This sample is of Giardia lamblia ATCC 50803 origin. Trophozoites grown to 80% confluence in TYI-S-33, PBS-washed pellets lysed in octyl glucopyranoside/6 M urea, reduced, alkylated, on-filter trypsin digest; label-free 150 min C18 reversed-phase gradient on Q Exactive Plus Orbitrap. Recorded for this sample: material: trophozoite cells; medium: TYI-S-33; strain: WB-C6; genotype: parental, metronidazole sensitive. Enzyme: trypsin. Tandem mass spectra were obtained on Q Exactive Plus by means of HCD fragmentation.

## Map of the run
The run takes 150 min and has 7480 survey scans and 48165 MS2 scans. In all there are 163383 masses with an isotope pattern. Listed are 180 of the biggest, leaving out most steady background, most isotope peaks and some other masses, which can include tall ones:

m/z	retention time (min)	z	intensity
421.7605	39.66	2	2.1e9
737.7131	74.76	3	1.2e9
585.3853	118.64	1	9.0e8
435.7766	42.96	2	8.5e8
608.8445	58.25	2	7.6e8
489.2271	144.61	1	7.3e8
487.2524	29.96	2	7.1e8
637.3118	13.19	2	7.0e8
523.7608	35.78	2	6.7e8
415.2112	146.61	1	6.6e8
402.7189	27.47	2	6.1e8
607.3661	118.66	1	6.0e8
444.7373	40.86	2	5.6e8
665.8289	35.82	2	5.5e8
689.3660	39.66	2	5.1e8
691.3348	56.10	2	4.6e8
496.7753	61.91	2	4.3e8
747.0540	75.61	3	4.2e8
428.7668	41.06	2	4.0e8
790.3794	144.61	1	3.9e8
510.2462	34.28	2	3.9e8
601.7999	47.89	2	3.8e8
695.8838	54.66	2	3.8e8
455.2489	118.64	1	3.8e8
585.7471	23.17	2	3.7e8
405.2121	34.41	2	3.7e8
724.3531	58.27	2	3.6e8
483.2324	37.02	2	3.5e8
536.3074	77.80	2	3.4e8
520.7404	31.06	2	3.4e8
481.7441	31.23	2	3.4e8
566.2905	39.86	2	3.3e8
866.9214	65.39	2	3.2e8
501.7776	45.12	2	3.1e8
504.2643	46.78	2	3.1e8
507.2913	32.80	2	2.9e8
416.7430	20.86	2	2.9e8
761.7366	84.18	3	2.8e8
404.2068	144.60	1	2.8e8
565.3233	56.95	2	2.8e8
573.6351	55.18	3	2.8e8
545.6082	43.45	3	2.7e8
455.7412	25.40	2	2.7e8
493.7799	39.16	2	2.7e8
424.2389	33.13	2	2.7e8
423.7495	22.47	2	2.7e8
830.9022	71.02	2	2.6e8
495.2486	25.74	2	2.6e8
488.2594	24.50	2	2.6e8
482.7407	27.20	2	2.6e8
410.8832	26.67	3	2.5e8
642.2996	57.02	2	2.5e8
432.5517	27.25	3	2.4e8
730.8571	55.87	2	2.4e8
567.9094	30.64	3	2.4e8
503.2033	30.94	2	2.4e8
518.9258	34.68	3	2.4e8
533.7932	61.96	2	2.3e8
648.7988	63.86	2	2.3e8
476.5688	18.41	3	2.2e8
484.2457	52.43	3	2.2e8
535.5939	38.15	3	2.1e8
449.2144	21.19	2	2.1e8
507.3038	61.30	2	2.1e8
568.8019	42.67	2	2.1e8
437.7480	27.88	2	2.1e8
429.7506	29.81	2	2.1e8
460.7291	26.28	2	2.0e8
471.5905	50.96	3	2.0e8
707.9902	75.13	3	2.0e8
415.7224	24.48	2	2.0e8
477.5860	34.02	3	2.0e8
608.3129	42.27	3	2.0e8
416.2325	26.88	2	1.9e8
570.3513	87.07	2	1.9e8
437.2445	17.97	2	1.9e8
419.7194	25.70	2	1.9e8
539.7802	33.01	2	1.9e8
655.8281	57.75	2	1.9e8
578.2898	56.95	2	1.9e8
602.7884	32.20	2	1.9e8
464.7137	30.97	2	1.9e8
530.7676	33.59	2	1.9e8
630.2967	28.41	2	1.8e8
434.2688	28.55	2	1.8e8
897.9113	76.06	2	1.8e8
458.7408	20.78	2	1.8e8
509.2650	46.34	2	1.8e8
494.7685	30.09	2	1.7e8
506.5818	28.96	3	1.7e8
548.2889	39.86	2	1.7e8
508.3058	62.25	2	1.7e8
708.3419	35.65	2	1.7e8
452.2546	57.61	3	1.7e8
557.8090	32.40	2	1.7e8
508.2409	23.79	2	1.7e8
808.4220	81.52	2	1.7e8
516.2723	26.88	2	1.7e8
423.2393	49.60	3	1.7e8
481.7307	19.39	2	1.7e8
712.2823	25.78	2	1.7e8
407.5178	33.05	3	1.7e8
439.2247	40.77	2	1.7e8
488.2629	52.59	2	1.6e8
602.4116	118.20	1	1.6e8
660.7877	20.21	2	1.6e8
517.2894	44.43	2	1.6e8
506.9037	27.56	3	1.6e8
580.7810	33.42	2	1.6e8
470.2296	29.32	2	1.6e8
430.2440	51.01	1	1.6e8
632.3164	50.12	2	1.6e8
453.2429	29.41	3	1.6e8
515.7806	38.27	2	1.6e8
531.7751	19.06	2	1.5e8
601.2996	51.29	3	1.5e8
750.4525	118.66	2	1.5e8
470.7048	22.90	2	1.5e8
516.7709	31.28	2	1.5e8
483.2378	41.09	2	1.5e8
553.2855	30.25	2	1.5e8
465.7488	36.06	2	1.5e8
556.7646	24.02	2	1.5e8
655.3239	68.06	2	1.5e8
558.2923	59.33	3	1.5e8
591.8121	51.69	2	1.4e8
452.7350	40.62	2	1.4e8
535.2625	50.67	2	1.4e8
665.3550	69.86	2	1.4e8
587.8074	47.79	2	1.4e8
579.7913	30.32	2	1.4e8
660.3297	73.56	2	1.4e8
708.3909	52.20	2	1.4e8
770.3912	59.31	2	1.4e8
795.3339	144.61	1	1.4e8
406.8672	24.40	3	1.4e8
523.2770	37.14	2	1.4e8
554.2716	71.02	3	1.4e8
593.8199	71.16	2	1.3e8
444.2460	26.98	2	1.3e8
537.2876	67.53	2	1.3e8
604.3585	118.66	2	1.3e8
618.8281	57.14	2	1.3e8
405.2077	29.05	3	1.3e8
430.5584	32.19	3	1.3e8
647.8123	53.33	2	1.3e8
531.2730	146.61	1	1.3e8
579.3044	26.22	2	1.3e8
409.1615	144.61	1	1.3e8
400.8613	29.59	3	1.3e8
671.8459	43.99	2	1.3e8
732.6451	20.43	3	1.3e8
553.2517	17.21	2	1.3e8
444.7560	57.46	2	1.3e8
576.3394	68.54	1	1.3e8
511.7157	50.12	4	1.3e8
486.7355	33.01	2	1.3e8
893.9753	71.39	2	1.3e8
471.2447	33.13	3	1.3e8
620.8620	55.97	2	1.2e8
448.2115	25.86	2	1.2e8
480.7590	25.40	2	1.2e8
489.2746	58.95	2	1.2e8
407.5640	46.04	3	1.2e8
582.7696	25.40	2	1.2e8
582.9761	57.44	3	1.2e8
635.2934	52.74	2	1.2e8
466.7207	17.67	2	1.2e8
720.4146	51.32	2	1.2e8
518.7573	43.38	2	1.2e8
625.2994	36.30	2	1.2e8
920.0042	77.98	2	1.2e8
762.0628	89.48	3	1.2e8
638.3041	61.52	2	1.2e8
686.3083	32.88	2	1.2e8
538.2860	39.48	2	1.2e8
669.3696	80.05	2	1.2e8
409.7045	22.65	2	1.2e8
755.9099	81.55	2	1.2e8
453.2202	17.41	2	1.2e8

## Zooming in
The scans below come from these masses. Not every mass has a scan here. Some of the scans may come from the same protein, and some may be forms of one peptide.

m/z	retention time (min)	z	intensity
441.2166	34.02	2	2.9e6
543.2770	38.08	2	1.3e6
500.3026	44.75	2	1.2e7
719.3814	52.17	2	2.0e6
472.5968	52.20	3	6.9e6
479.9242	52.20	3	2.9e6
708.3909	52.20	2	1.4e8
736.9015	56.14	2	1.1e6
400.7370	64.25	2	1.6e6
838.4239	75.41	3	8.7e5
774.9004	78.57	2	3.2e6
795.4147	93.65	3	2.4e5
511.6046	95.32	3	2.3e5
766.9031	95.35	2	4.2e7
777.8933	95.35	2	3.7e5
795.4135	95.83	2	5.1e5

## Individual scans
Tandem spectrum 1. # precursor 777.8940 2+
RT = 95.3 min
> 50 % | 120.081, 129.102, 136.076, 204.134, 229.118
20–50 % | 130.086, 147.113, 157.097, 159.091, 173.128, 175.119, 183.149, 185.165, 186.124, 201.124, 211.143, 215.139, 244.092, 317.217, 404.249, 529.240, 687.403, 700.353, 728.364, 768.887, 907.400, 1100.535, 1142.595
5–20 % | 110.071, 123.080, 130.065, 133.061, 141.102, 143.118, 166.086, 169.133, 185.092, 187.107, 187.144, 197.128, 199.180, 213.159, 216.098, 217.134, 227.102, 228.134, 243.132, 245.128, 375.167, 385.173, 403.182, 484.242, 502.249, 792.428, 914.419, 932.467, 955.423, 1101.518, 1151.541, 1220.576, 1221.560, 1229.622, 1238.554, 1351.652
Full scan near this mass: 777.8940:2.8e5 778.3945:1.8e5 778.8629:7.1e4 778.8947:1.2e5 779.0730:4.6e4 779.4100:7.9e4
Best match: VGAGGLSVEDLMSLGK plus a sodium ion in place of a proton (+21.982 Da), site not determined
Posterior probability: 0.90
From: Ribosomal protein P2 (GL50803_0016588, A8BCP0)
Ion assignments:
204.134 → y2
129.102 → a2
147.113 → y1
728.364 → y15 2+
907.400 → b10
130.086 → y1-NH3
157.097 → b2
1100.535 → y10
317.217 → y3
186.124 → y2-H2O
768.887 → prec-H2O 2+
404.249 → y4
228.134 → b3
187.107 → y2-NH3
1351.652 → b14
914.419 → y8
1238.554 → b13
1151.541 → b12

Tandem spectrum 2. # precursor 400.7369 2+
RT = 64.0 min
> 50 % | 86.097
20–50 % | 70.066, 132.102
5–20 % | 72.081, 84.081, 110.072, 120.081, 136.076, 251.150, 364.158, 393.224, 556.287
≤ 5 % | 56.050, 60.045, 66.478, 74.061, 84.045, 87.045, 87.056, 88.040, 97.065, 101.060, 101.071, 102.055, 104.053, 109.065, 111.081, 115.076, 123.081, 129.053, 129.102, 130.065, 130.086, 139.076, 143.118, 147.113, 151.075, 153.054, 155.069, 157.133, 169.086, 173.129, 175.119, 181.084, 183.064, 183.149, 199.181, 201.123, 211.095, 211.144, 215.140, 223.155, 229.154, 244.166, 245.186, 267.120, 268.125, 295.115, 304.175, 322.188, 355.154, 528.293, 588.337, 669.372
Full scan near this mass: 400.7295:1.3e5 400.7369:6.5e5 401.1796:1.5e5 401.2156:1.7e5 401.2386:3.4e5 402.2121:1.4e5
Best match: HLAAYLL
Posterior probability: 0.90
From: Ribosomal protein P2 (GL50803_0016588, A8BCP0)
Ion assignments:
86.097 → immonium L/I
132.102 → y1
556.287 → b5
136.076 → immonium Y
393.224 → b4
110.072 → immonium H
251.150 → b2
528.293 → a5
223.155 → a2
322.188 → b3
245.186 → y2
669.372 → b6
304.175 → b3-H2O

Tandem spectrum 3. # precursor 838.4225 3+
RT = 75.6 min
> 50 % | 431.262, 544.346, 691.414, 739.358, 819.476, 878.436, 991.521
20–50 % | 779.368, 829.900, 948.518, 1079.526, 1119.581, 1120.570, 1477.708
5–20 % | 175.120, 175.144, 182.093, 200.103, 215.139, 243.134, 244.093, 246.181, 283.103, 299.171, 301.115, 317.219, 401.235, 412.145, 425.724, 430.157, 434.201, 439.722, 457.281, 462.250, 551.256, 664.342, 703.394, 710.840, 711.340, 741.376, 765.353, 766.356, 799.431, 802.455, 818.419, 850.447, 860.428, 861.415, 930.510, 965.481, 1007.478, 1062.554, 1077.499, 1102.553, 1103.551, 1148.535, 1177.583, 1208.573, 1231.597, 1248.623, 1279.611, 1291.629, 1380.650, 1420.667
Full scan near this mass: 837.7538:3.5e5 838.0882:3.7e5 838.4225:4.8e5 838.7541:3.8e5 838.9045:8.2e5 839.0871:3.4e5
Best match: MASM(+15.99)PAVGAAPAAASTAAAVAEAAPAAAK selected as M+1
Posterior probability: 0.40
From: Ribosomal protein P2 (GL50803_0016588, A8BCP0), if the peptide is right
Ion assignments:
1103.551 → y26-NH3 2+
457.281 → y5
799.431 → y9

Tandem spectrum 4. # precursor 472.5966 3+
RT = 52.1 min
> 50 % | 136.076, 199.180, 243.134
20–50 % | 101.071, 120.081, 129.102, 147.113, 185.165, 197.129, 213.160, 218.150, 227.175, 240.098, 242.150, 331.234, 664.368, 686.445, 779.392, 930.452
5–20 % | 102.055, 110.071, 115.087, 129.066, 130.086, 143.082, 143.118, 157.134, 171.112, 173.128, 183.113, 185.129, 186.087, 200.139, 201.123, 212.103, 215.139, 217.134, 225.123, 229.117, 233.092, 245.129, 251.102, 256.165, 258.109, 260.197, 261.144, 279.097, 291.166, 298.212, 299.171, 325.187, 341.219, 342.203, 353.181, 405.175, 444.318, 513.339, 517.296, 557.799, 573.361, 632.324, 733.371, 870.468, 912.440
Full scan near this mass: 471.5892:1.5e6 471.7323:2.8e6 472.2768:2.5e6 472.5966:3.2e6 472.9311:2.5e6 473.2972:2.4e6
Best match: IIAAVGGTTDADLAK
Posterior probability: 0.99
From: Ribosomal protein P2 (GL50803_0016588, A8BCP0)
Ion assignments:
199.180 → a2
242.150 → internal AAV
218.150 → y2
147.113 → y1
129.102 → y1-H2O
331.234 → y3
227.175 → b2
930.452 → y10-H2O
517.296 → y5
130.086 → y1-NH3
632.324 → y6
733.371 → y7
299.171 → internal AAVG
201.123 → y2-NH3
256.165 → internal IAA
200.139 → y2-H2O
298.212 → b3

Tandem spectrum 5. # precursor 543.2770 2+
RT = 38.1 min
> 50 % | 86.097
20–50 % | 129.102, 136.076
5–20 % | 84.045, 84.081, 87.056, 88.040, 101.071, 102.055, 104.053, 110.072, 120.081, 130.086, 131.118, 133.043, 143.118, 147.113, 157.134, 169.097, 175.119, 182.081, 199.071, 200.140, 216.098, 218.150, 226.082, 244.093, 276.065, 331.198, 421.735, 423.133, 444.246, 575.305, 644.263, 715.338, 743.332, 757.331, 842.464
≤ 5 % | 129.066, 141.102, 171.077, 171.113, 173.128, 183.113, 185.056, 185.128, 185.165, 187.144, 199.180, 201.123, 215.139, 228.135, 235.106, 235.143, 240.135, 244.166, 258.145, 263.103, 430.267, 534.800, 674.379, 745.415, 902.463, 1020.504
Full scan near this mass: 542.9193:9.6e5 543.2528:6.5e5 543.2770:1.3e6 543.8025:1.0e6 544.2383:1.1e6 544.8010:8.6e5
Best match: NEPAVADIEK
Posterior probability: 0.99
From: Ribosomal protein P2 (GL50803_0016588, A8BCP0)
Ion assignments:
86.097 → immonium L/I
129.102 → y1-H2O
84.081 → immonium K-NH3
147.113 → y1
216.098 → a2
842.464 → y8
421.735 → y8 2+
102.055 → immonium E
84.045 → immonium E-H2O
130.086 → y1-NH3
87.056 → a1
244.093 → b2
226.082 → b2-H2O
575.305 → y5
88.040 → immonium D
745.415 → y7
674.379 → y6
258.145 → y2-H2O

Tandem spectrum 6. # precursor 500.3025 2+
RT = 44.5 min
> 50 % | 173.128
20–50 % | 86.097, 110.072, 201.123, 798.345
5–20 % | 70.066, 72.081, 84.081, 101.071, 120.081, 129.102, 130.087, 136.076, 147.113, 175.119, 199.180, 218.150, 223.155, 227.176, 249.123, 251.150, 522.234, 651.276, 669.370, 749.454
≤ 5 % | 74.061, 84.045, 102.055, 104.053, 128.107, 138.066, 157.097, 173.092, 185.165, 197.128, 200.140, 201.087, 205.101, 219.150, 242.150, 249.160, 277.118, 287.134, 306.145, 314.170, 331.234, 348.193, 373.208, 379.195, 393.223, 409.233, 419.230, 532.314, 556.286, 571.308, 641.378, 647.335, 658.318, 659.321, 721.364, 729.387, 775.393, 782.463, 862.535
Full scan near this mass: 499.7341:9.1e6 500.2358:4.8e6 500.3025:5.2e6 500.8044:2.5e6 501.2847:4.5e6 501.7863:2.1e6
Relative to scan 2, this peptide measures about 199.13 Da heavier. Shared peaks include that scan's b2, b4, b5 and b6. Moved by the same mass: that scan's y1 to 331.234 (y3 here).
Best match: HLAAYLLAK
Posterior probability: 0.99
From: Ribosomal protein P2 (GL50803_0016588, A8BCP0)
Ion assignments:
86.097 → immonium L/I
110.072 → immonium H
201.123 → y2-NH3
223.155 → a2
129.102 → y1-H2O
251.150 → b2
147.113 → y1
136.076 → immonium Y
749.454 → y7
218.150 → y2
84.081 → immonium K-NH3
669.370 → b6
130.087 → y1-NH3
419.230 → internal LAAY
862.535 → y8
306.145 → internal AAY
331.234 → y3
556.286 → b5
348.193 → internal AYL
393.223 → b4
641.378 → a6
200.140 → y2-H2O

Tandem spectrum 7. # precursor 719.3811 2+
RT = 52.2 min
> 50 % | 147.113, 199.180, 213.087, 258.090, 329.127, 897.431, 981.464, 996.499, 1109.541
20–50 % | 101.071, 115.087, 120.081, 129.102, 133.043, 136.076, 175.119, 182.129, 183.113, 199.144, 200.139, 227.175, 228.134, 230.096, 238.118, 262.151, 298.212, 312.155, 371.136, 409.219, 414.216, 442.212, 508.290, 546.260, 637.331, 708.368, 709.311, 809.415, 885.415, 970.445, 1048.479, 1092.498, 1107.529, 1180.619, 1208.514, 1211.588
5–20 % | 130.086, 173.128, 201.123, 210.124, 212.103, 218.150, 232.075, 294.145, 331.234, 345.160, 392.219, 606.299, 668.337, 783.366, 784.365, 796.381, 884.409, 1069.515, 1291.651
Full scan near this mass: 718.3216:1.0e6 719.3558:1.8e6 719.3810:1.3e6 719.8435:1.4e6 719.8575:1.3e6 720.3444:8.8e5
Against scan 4, the neutral mass is about 21.98 Da heavier. The peaks in common include scan 4's b2, b3, y1, y2 and y3.
Best match: IIAAVGGTTDADLAK + a sodium ion in place of a proton (+21.982 Da) (site open)
Posterior probability: 0.90
From: Ribosomal protein P2 (GL50803_0016588, A8BCP0)
Ion assignments:
199.180 → a2
147.113 → y1
200.139 → y2-H2O
970.445 → y10
129.102 → y1-H2O
227.175 → b2
1211.588 → y13
1107.529 → b12
298.212 → b3
130.086 → y1-NH3
218.150 → y2
606.299 → y13 2+
1069.515 → y11
331.234 → y3
1291.651 → b14
201.123 → y2-NH3

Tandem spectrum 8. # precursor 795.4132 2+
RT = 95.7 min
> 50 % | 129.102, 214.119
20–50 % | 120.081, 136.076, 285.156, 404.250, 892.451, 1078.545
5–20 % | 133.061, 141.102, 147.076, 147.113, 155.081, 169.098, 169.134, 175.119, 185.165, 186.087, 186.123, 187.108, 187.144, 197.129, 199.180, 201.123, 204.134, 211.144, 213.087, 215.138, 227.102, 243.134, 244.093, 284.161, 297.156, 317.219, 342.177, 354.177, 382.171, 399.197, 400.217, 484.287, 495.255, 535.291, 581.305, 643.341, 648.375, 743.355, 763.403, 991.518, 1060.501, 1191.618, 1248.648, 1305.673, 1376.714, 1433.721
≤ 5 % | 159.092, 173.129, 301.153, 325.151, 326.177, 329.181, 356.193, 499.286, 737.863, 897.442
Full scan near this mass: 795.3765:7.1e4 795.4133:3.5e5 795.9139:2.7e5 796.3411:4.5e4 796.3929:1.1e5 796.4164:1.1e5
Compared with scan 1, this peptide measures about 35.04 Da heavier. The peaks in common include scan 1's y1, y2, y3 and y4.
Best match: (+57.02)-VGAGGLSVEDLMSLGK
Posterior probability: 0.70
From: Ribosomal protein P2 (GL50803_0016588, A8BCP0), if the peptide is right
Ion assignments:
129.102 → a1
214.119 → b2
1078.545 → y10
285.156 → b3
892.451 → y8
404.250 → y4
399.197 → b5
1305.673 → y13
1433.721 → y15
204.134 → y2
186.123 → a2
201.123 → internal LS
991.518 → y9
1376.714 → y14
535.291 → y5
763.403 → y7
187.108 → y2-NH3
147.113 → y1
1248.648 → y12
317.219 → y3
342.177 → b4
648.375 → y6
186.087 → internal GAG
581.305 → b7-H2O
173.129 → internal LS-CO

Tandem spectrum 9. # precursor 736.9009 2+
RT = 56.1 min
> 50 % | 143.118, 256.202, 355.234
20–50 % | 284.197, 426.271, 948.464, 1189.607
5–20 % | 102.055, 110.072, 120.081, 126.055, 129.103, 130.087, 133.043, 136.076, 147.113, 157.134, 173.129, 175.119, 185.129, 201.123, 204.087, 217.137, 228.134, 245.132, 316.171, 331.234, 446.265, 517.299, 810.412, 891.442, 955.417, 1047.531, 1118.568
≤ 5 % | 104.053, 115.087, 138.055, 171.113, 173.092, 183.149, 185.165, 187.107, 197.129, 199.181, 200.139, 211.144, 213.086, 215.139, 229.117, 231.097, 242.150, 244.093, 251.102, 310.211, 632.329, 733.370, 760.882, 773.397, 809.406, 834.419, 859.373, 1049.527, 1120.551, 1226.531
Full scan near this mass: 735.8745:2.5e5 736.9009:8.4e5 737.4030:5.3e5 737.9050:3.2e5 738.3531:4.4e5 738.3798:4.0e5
Compared with scan 4, the neutral mass is about 57.02 Da heavier. The peaks in common include that scan's y1, y3, y5, y6 and y7. Shifted by that mass: that scan's b2 to 284.197, b3 to 355.234.
Best match: (+57.02)-IIAAVGGTTDADLAK
Posterior probability: 0.90
From: Ribosomal protein P2 (GL50803_0016588, A8BCP0)
Ion assignments:
256.202 → a2
143.118 → a1
355.234 → b3
948.464 → y10
284.197 → b2
1189.607 → y13
426.271 → b4
1047.531 → y11
1118.568 → y12
129.103 → y1-H2O
147.113 → y1
891.442 → y9
201.123 → y2-NH3
517.299 → y5
228.134 → internal AVG
331.234 → y3
185.129 → internal IA
157.134 → internal IA-CO
446.265 → y4
130.087 → y1-NH3
632.329 → y6
171.113 → b1
834.419 → y8
200.139 → y2-H2O
229.117 → internal DL
733.370 → y7
242.150 → internal AAV

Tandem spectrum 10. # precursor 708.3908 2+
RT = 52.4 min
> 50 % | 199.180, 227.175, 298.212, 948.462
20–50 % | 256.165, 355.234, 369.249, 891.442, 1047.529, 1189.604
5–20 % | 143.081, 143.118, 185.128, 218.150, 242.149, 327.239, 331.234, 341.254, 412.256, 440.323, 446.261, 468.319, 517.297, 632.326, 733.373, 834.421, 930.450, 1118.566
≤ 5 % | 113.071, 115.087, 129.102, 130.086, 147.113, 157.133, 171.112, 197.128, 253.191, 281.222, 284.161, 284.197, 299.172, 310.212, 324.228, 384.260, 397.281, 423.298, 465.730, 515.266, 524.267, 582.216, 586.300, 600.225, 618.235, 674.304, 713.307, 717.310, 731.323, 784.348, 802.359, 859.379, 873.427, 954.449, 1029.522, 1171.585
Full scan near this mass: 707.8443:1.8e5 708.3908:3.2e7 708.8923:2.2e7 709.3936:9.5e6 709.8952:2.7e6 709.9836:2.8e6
The same neutral mass as scan 4, at another charge and at about the same time. Recurring here: scan 4's b2, b3, y1, y2, y3, y5, y6 and y7.
Best match: IIAAVGGTTDADLAK
Posterior probability: 0.99
From: Ribosomal protein P2 (GL50803_0016588, A8BCP0)
Ion assignments:
948.462 → y10
199.180 → a2
298.212 → b3
227.175 → b2
1189.604 → y13
369.249 → b4
1047.529 → y11
355.234 → internal IAAV
891.442 → y9
256.165 → internal IAA
1118.566 → y12
517.297 → y5
242.149 → internal AAV
341.254 → a4
331.234 → y3
733.373 → y7
834.421 → y8
930.450 → y10-H2O
446.261 → y4
143.081 → internal AA
218.150 → y2
440.323 → a5
185.128 → internal IA
468.319 → b5
632.326 → y6
143.118 → internal AV-CO
147.113 → y1
171.112 → internal AV
524.267 → y11 2+
129.102 → y1-H2O
515.266 → y11-H2O 2+
299.172 → internal AAVG
115.087 → internal AA-CO
130.086 → y1-NH3
465.730 → y10-H2O 2+
157.133 → internal IA-CO
1029.522 → y11-H2O
586.300 → y13-H2O 2+
1171.585 → y13-H2O
873.427 → y9-H2O

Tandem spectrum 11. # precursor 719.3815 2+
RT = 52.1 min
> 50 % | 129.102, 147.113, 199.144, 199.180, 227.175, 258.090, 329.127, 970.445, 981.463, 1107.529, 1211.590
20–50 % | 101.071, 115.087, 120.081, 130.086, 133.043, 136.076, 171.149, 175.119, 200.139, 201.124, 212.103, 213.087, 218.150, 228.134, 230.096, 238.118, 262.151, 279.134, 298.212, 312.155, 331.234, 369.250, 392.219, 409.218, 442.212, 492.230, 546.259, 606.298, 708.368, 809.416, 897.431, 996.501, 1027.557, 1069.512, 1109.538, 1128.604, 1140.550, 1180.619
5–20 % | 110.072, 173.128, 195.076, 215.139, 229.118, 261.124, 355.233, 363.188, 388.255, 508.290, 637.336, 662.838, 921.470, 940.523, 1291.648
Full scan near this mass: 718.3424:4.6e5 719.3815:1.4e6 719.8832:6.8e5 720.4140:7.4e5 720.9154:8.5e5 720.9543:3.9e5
Same precursor as scan 7 and at about the same time. Shared peaks include that scan's b14, y1, y2, y3, y10, y11, y13 and y13 2+.
Best match: IIAAVGGTTDADLAK with a sodium ion in place of a proton (+21.982 Da); the site is not settled
Posterior probability: 0.90
From: Ribosomal protein P2 (GL50803_0016588, A8BCP0)
Ion assignments:
199.180 → a2
147.113 → y1
227.175 → b2
129.102 → y1-H2O
970.445 → y10
1107.529 → b12
1211.590 → y13
298.212 → b3
218.150 → y2
130.086 → y1-NH3
606.298 → y13 2+
369.250 → b4
1069.512 → y11
201.124 → y2-NH3
331.234 → y3
228.134 → internal AVG
1140.550 → y12
200.139 → y2-H2O
921.470 → b10
1291.648 → b14
662.838 → y14 2+
355.233 → internal IAAV

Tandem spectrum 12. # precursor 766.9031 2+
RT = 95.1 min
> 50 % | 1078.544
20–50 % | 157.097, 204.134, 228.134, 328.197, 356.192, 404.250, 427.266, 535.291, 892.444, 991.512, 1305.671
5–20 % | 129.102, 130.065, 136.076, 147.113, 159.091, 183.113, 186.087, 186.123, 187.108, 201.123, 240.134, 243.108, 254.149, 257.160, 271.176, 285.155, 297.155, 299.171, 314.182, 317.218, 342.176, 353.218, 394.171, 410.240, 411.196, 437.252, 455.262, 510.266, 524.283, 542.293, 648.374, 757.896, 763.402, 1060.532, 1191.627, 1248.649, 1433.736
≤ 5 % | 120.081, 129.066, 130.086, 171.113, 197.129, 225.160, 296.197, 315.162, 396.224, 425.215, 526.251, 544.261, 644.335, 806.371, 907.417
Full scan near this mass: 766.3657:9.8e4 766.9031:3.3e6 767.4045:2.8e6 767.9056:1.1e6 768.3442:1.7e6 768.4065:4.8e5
Relative to scan 1, this peptide measures about 21.98 Da lighter. Recurring here: scan 1's b2, b3, y1, y2, y3 and y4. Shifted by that mass: scan 1's y8 to 892.444, y10 to 1078.544.
Best match: VGAGGLSVEDLMSLGK
Posterior probability: 0.99
From: Ribosomal protein P2 (GL50803_0016588, A8BCP0)
Ion assignments:
1078.544 → y10
157.097 → b2
892.444 → y8
404.250 → y4
991.512 → y9
204.134 → y2
427.266 → a6
228.134 → b3
1305.671 → y13
535.291 → y5
243.108 → internal GAGG
314.182 → a5
763.402 → y7
648.374 → y6
129.102 → a2
1191.627 → y11
1248.649 → y12
317.218 → y3
183.113 → internal LS-H2O
186.087 → internal GAG
147.113 → y1
455.262 → b6
342.176 → b5
285.155 → b4
257.160 → a4
524.283 → b7-H2O
1433.736 → y15
437.252 → b6-H2O
757.896 → prec-H2O 2+
186.123 → y2-H2O
299.171 → internal AGGL
187.108 → y2-NH3
1060.532 → y10-H2O
201.123 → internal LS
542.293 → b7
130.086 → y1-NH3
171.113 → internal GL
129.066 → internal GA
644.335 → y13-H2O 2+

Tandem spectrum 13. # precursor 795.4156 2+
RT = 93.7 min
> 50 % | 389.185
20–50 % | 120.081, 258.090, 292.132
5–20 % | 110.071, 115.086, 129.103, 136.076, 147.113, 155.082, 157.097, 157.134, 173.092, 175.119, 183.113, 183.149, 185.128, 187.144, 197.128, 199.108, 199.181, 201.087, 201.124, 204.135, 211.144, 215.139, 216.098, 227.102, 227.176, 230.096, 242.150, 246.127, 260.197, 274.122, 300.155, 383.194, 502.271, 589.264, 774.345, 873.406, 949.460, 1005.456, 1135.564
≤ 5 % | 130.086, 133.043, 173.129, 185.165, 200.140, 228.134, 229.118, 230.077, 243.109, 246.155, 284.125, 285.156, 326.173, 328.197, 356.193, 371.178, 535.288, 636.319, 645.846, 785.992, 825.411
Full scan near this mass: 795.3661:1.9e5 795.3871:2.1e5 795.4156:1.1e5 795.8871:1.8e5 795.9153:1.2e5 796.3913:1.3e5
Best match: VGAGGLSVED(+57.02)LMSLGK
Posterior probability: 0.20
Could also be: VGAGGLSVE(+57.02)DLMSLGK, 0.15
Too few site-determining ions to place the modification firmly.
From: Ribosomal protein P2 (GL50803_0016588, A8BCP0), if the peptide is right
Ion assignments for the first candidate:
1135.564 → y10
129.103 → a2
147.113 → y1
204.135 → y2
157.097 → b2
949.460 → y8
228.134 → b3
200.140 → a3
130.086 → y1-NH3
285.156 → b4
535.288 → y5

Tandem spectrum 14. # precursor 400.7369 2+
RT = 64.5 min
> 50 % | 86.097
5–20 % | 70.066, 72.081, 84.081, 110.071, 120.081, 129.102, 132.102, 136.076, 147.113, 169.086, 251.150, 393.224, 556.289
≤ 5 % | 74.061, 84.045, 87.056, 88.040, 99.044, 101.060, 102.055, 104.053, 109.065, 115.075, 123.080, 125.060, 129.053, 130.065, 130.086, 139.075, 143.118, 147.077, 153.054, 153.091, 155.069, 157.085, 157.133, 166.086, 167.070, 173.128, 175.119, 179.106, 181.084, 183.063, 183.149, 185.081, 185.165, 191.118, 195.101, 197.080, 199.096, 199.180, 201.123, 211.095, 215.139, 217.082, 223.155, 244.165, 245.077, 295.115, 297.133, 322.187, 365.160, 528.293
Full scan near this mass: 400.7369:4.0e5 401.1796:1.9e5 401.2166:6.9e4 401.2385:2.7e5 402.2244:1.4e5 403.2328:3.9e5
Best match: HLAAYLL
Posterior probability: 0.40
From: Ribosomal protein P2 (GL50803_0016588, A8BCP0), if the peptide is right
Ion assignments:
86.097 → immonium L/I
132.102 → y1
136.076 → immonium Y
110.071 → immonium H
556.289 → b5
393.224 → b4
251.150 → b2
528.293 → a5
223.155 → a2
322.187 → b3

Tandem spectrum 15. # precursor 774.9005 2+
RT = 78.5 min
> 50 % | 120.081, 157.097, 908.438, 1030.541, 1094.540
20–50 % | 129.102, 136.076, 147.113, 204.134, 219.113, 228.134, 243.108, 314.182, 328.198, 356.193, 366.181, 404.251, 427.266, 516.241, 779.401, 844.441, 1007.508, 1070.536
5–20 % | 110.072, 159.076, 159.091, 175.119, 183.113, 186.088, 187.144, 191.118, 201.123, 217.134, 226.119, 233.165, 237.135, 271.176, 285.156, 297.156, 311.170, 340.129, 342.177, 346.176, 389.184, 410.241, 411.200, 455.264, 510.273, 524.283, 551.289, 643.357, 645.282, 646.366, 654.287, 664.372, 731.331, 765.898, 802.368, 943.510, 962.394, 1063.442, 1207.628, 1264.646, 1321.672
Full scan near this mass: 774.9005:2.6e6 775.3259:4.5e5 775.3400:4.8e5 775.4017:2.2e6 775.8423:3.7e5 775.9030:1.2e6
Against scan 12, this peptide measures about 15.99 Da heavier. Shared peaks include scan 12's b2, b3, b4, b5, b6, y1, y2 and y4. Shifted by that mass: that scan's y5 to 551.289, y6 to 664.372, y7 to 779.401, y8 to 908.438, y9 to 1007.508.
Best match: VGAGGLSVEDLM(+15.99)SLGK
Posterior probability: 0.99
From: Ribosomal protein P2 (GL50803_0016588, A8BCP0)
Ion assignments:
1094.540 → y10
908.438 → y8
157.097 → b2
1030.541 → y10-CH4SO
427.266 → a6
204.134 → y2
1007.508 → y9
129.102 → a2
404.251 → y4
779.401 → y7
314.182 → a5
228.134 → b3
844.441 → y8-CH4SO
243.108 → internal GAGG
147.113 → y1
455.264 → b6
943.510 → y9-CH4SO
342.177 → b5
1321.672 → y13
551.289 → y5
664.372 → y6
1264.646 → y12
1207.628 → y11
524.283 → b7-H2O
285.156 → b4
186.088 → internal GAG
646.366 → y6-H2O
765.898 → prec-H2O 2+

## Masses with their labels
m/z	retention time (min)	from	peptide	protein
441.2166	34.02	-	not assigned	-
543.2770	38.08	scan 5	NEPAVADIEK	Ribosomal protein P2 (A8BCP0)
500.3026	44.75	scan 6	HLAAYLLAK	Ribosomal protein P2 (A8BCP0)
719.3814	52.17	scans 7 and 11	IIAAVGGTTDADLAK and a sodium ion in place of a proton (+21.982 Da), position not fixed by the fragments	Ribosomal protein P2 (A8BCP0)
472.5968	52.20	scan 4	IIAAVGGTTDADLAK	Ribosomal protein P2 (A8BCP0)
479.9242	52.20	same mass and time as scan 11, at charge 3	IIAAVGGTTDADLAK plus a sodium ion in place of a proton (+21.982 Da), site not determined	Ribosomal protein P2 (A8BCP0)
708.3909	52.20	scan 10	IIAAVGGTTDADLAK	Ribosomal protein P2 (A8BCP0)
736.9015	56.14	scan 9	(+57.02)-IIAAVGGTTDADLAK	Ribosomal protein P2 (A8BCP0)
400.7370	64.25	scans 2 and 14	HLAAYLL	Ribosomal protein P2 (A8BCP0)
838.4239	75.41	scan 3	MASM(+15.99)PAVGAAPAAASTAAAVAEAAPAAAK selected as M+1 (only a guess)	Ribosomal protein P2 (A8BCP0), if the peptide is right
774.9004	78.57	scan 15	VGAGGLSVEDLM(+15.99)SLGK	Ribosomal protein P2 (A8BCP0)
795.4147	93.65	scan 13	VGAGGLSVED(+57.02)LMSLGK (only a guess)	Ribosomal protein P2 (A8BCP0), if the peptide is right
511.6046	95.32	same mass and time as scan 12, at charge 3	VGAGGLSVEDLMSLGK	Ribosomal protein P2 (A8BCP0)
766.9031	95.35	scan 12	VGAGGLSVEDLMSLGK	Ribosomal protein P2 (A8BCP0)
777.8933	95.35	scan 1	VGAGGLSVEDLMSLGK and a sodium ion in place of a proton (+21.982 Da), position not fixed by the fragments	Ribosomal protein P2 (A8BCP0)
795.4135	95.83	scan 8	(+57.02)-VGAGGLSVEDLMSLGK (uncertain)	Ribosomal protein P2 (A8BCP0), if the peptide is right

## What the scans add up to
- Scans 1, 2, 4, 5, 6, 7, 9, 10, 11, 12 and 15: 5 peptides of Ribosomal protein P2 (GL50803_0016588, A8BCP0). These scans cover residues 3-11, 16-40 and 46-61 of its 122 residues. Scans 3, 8, 13 and 14 may belong here too.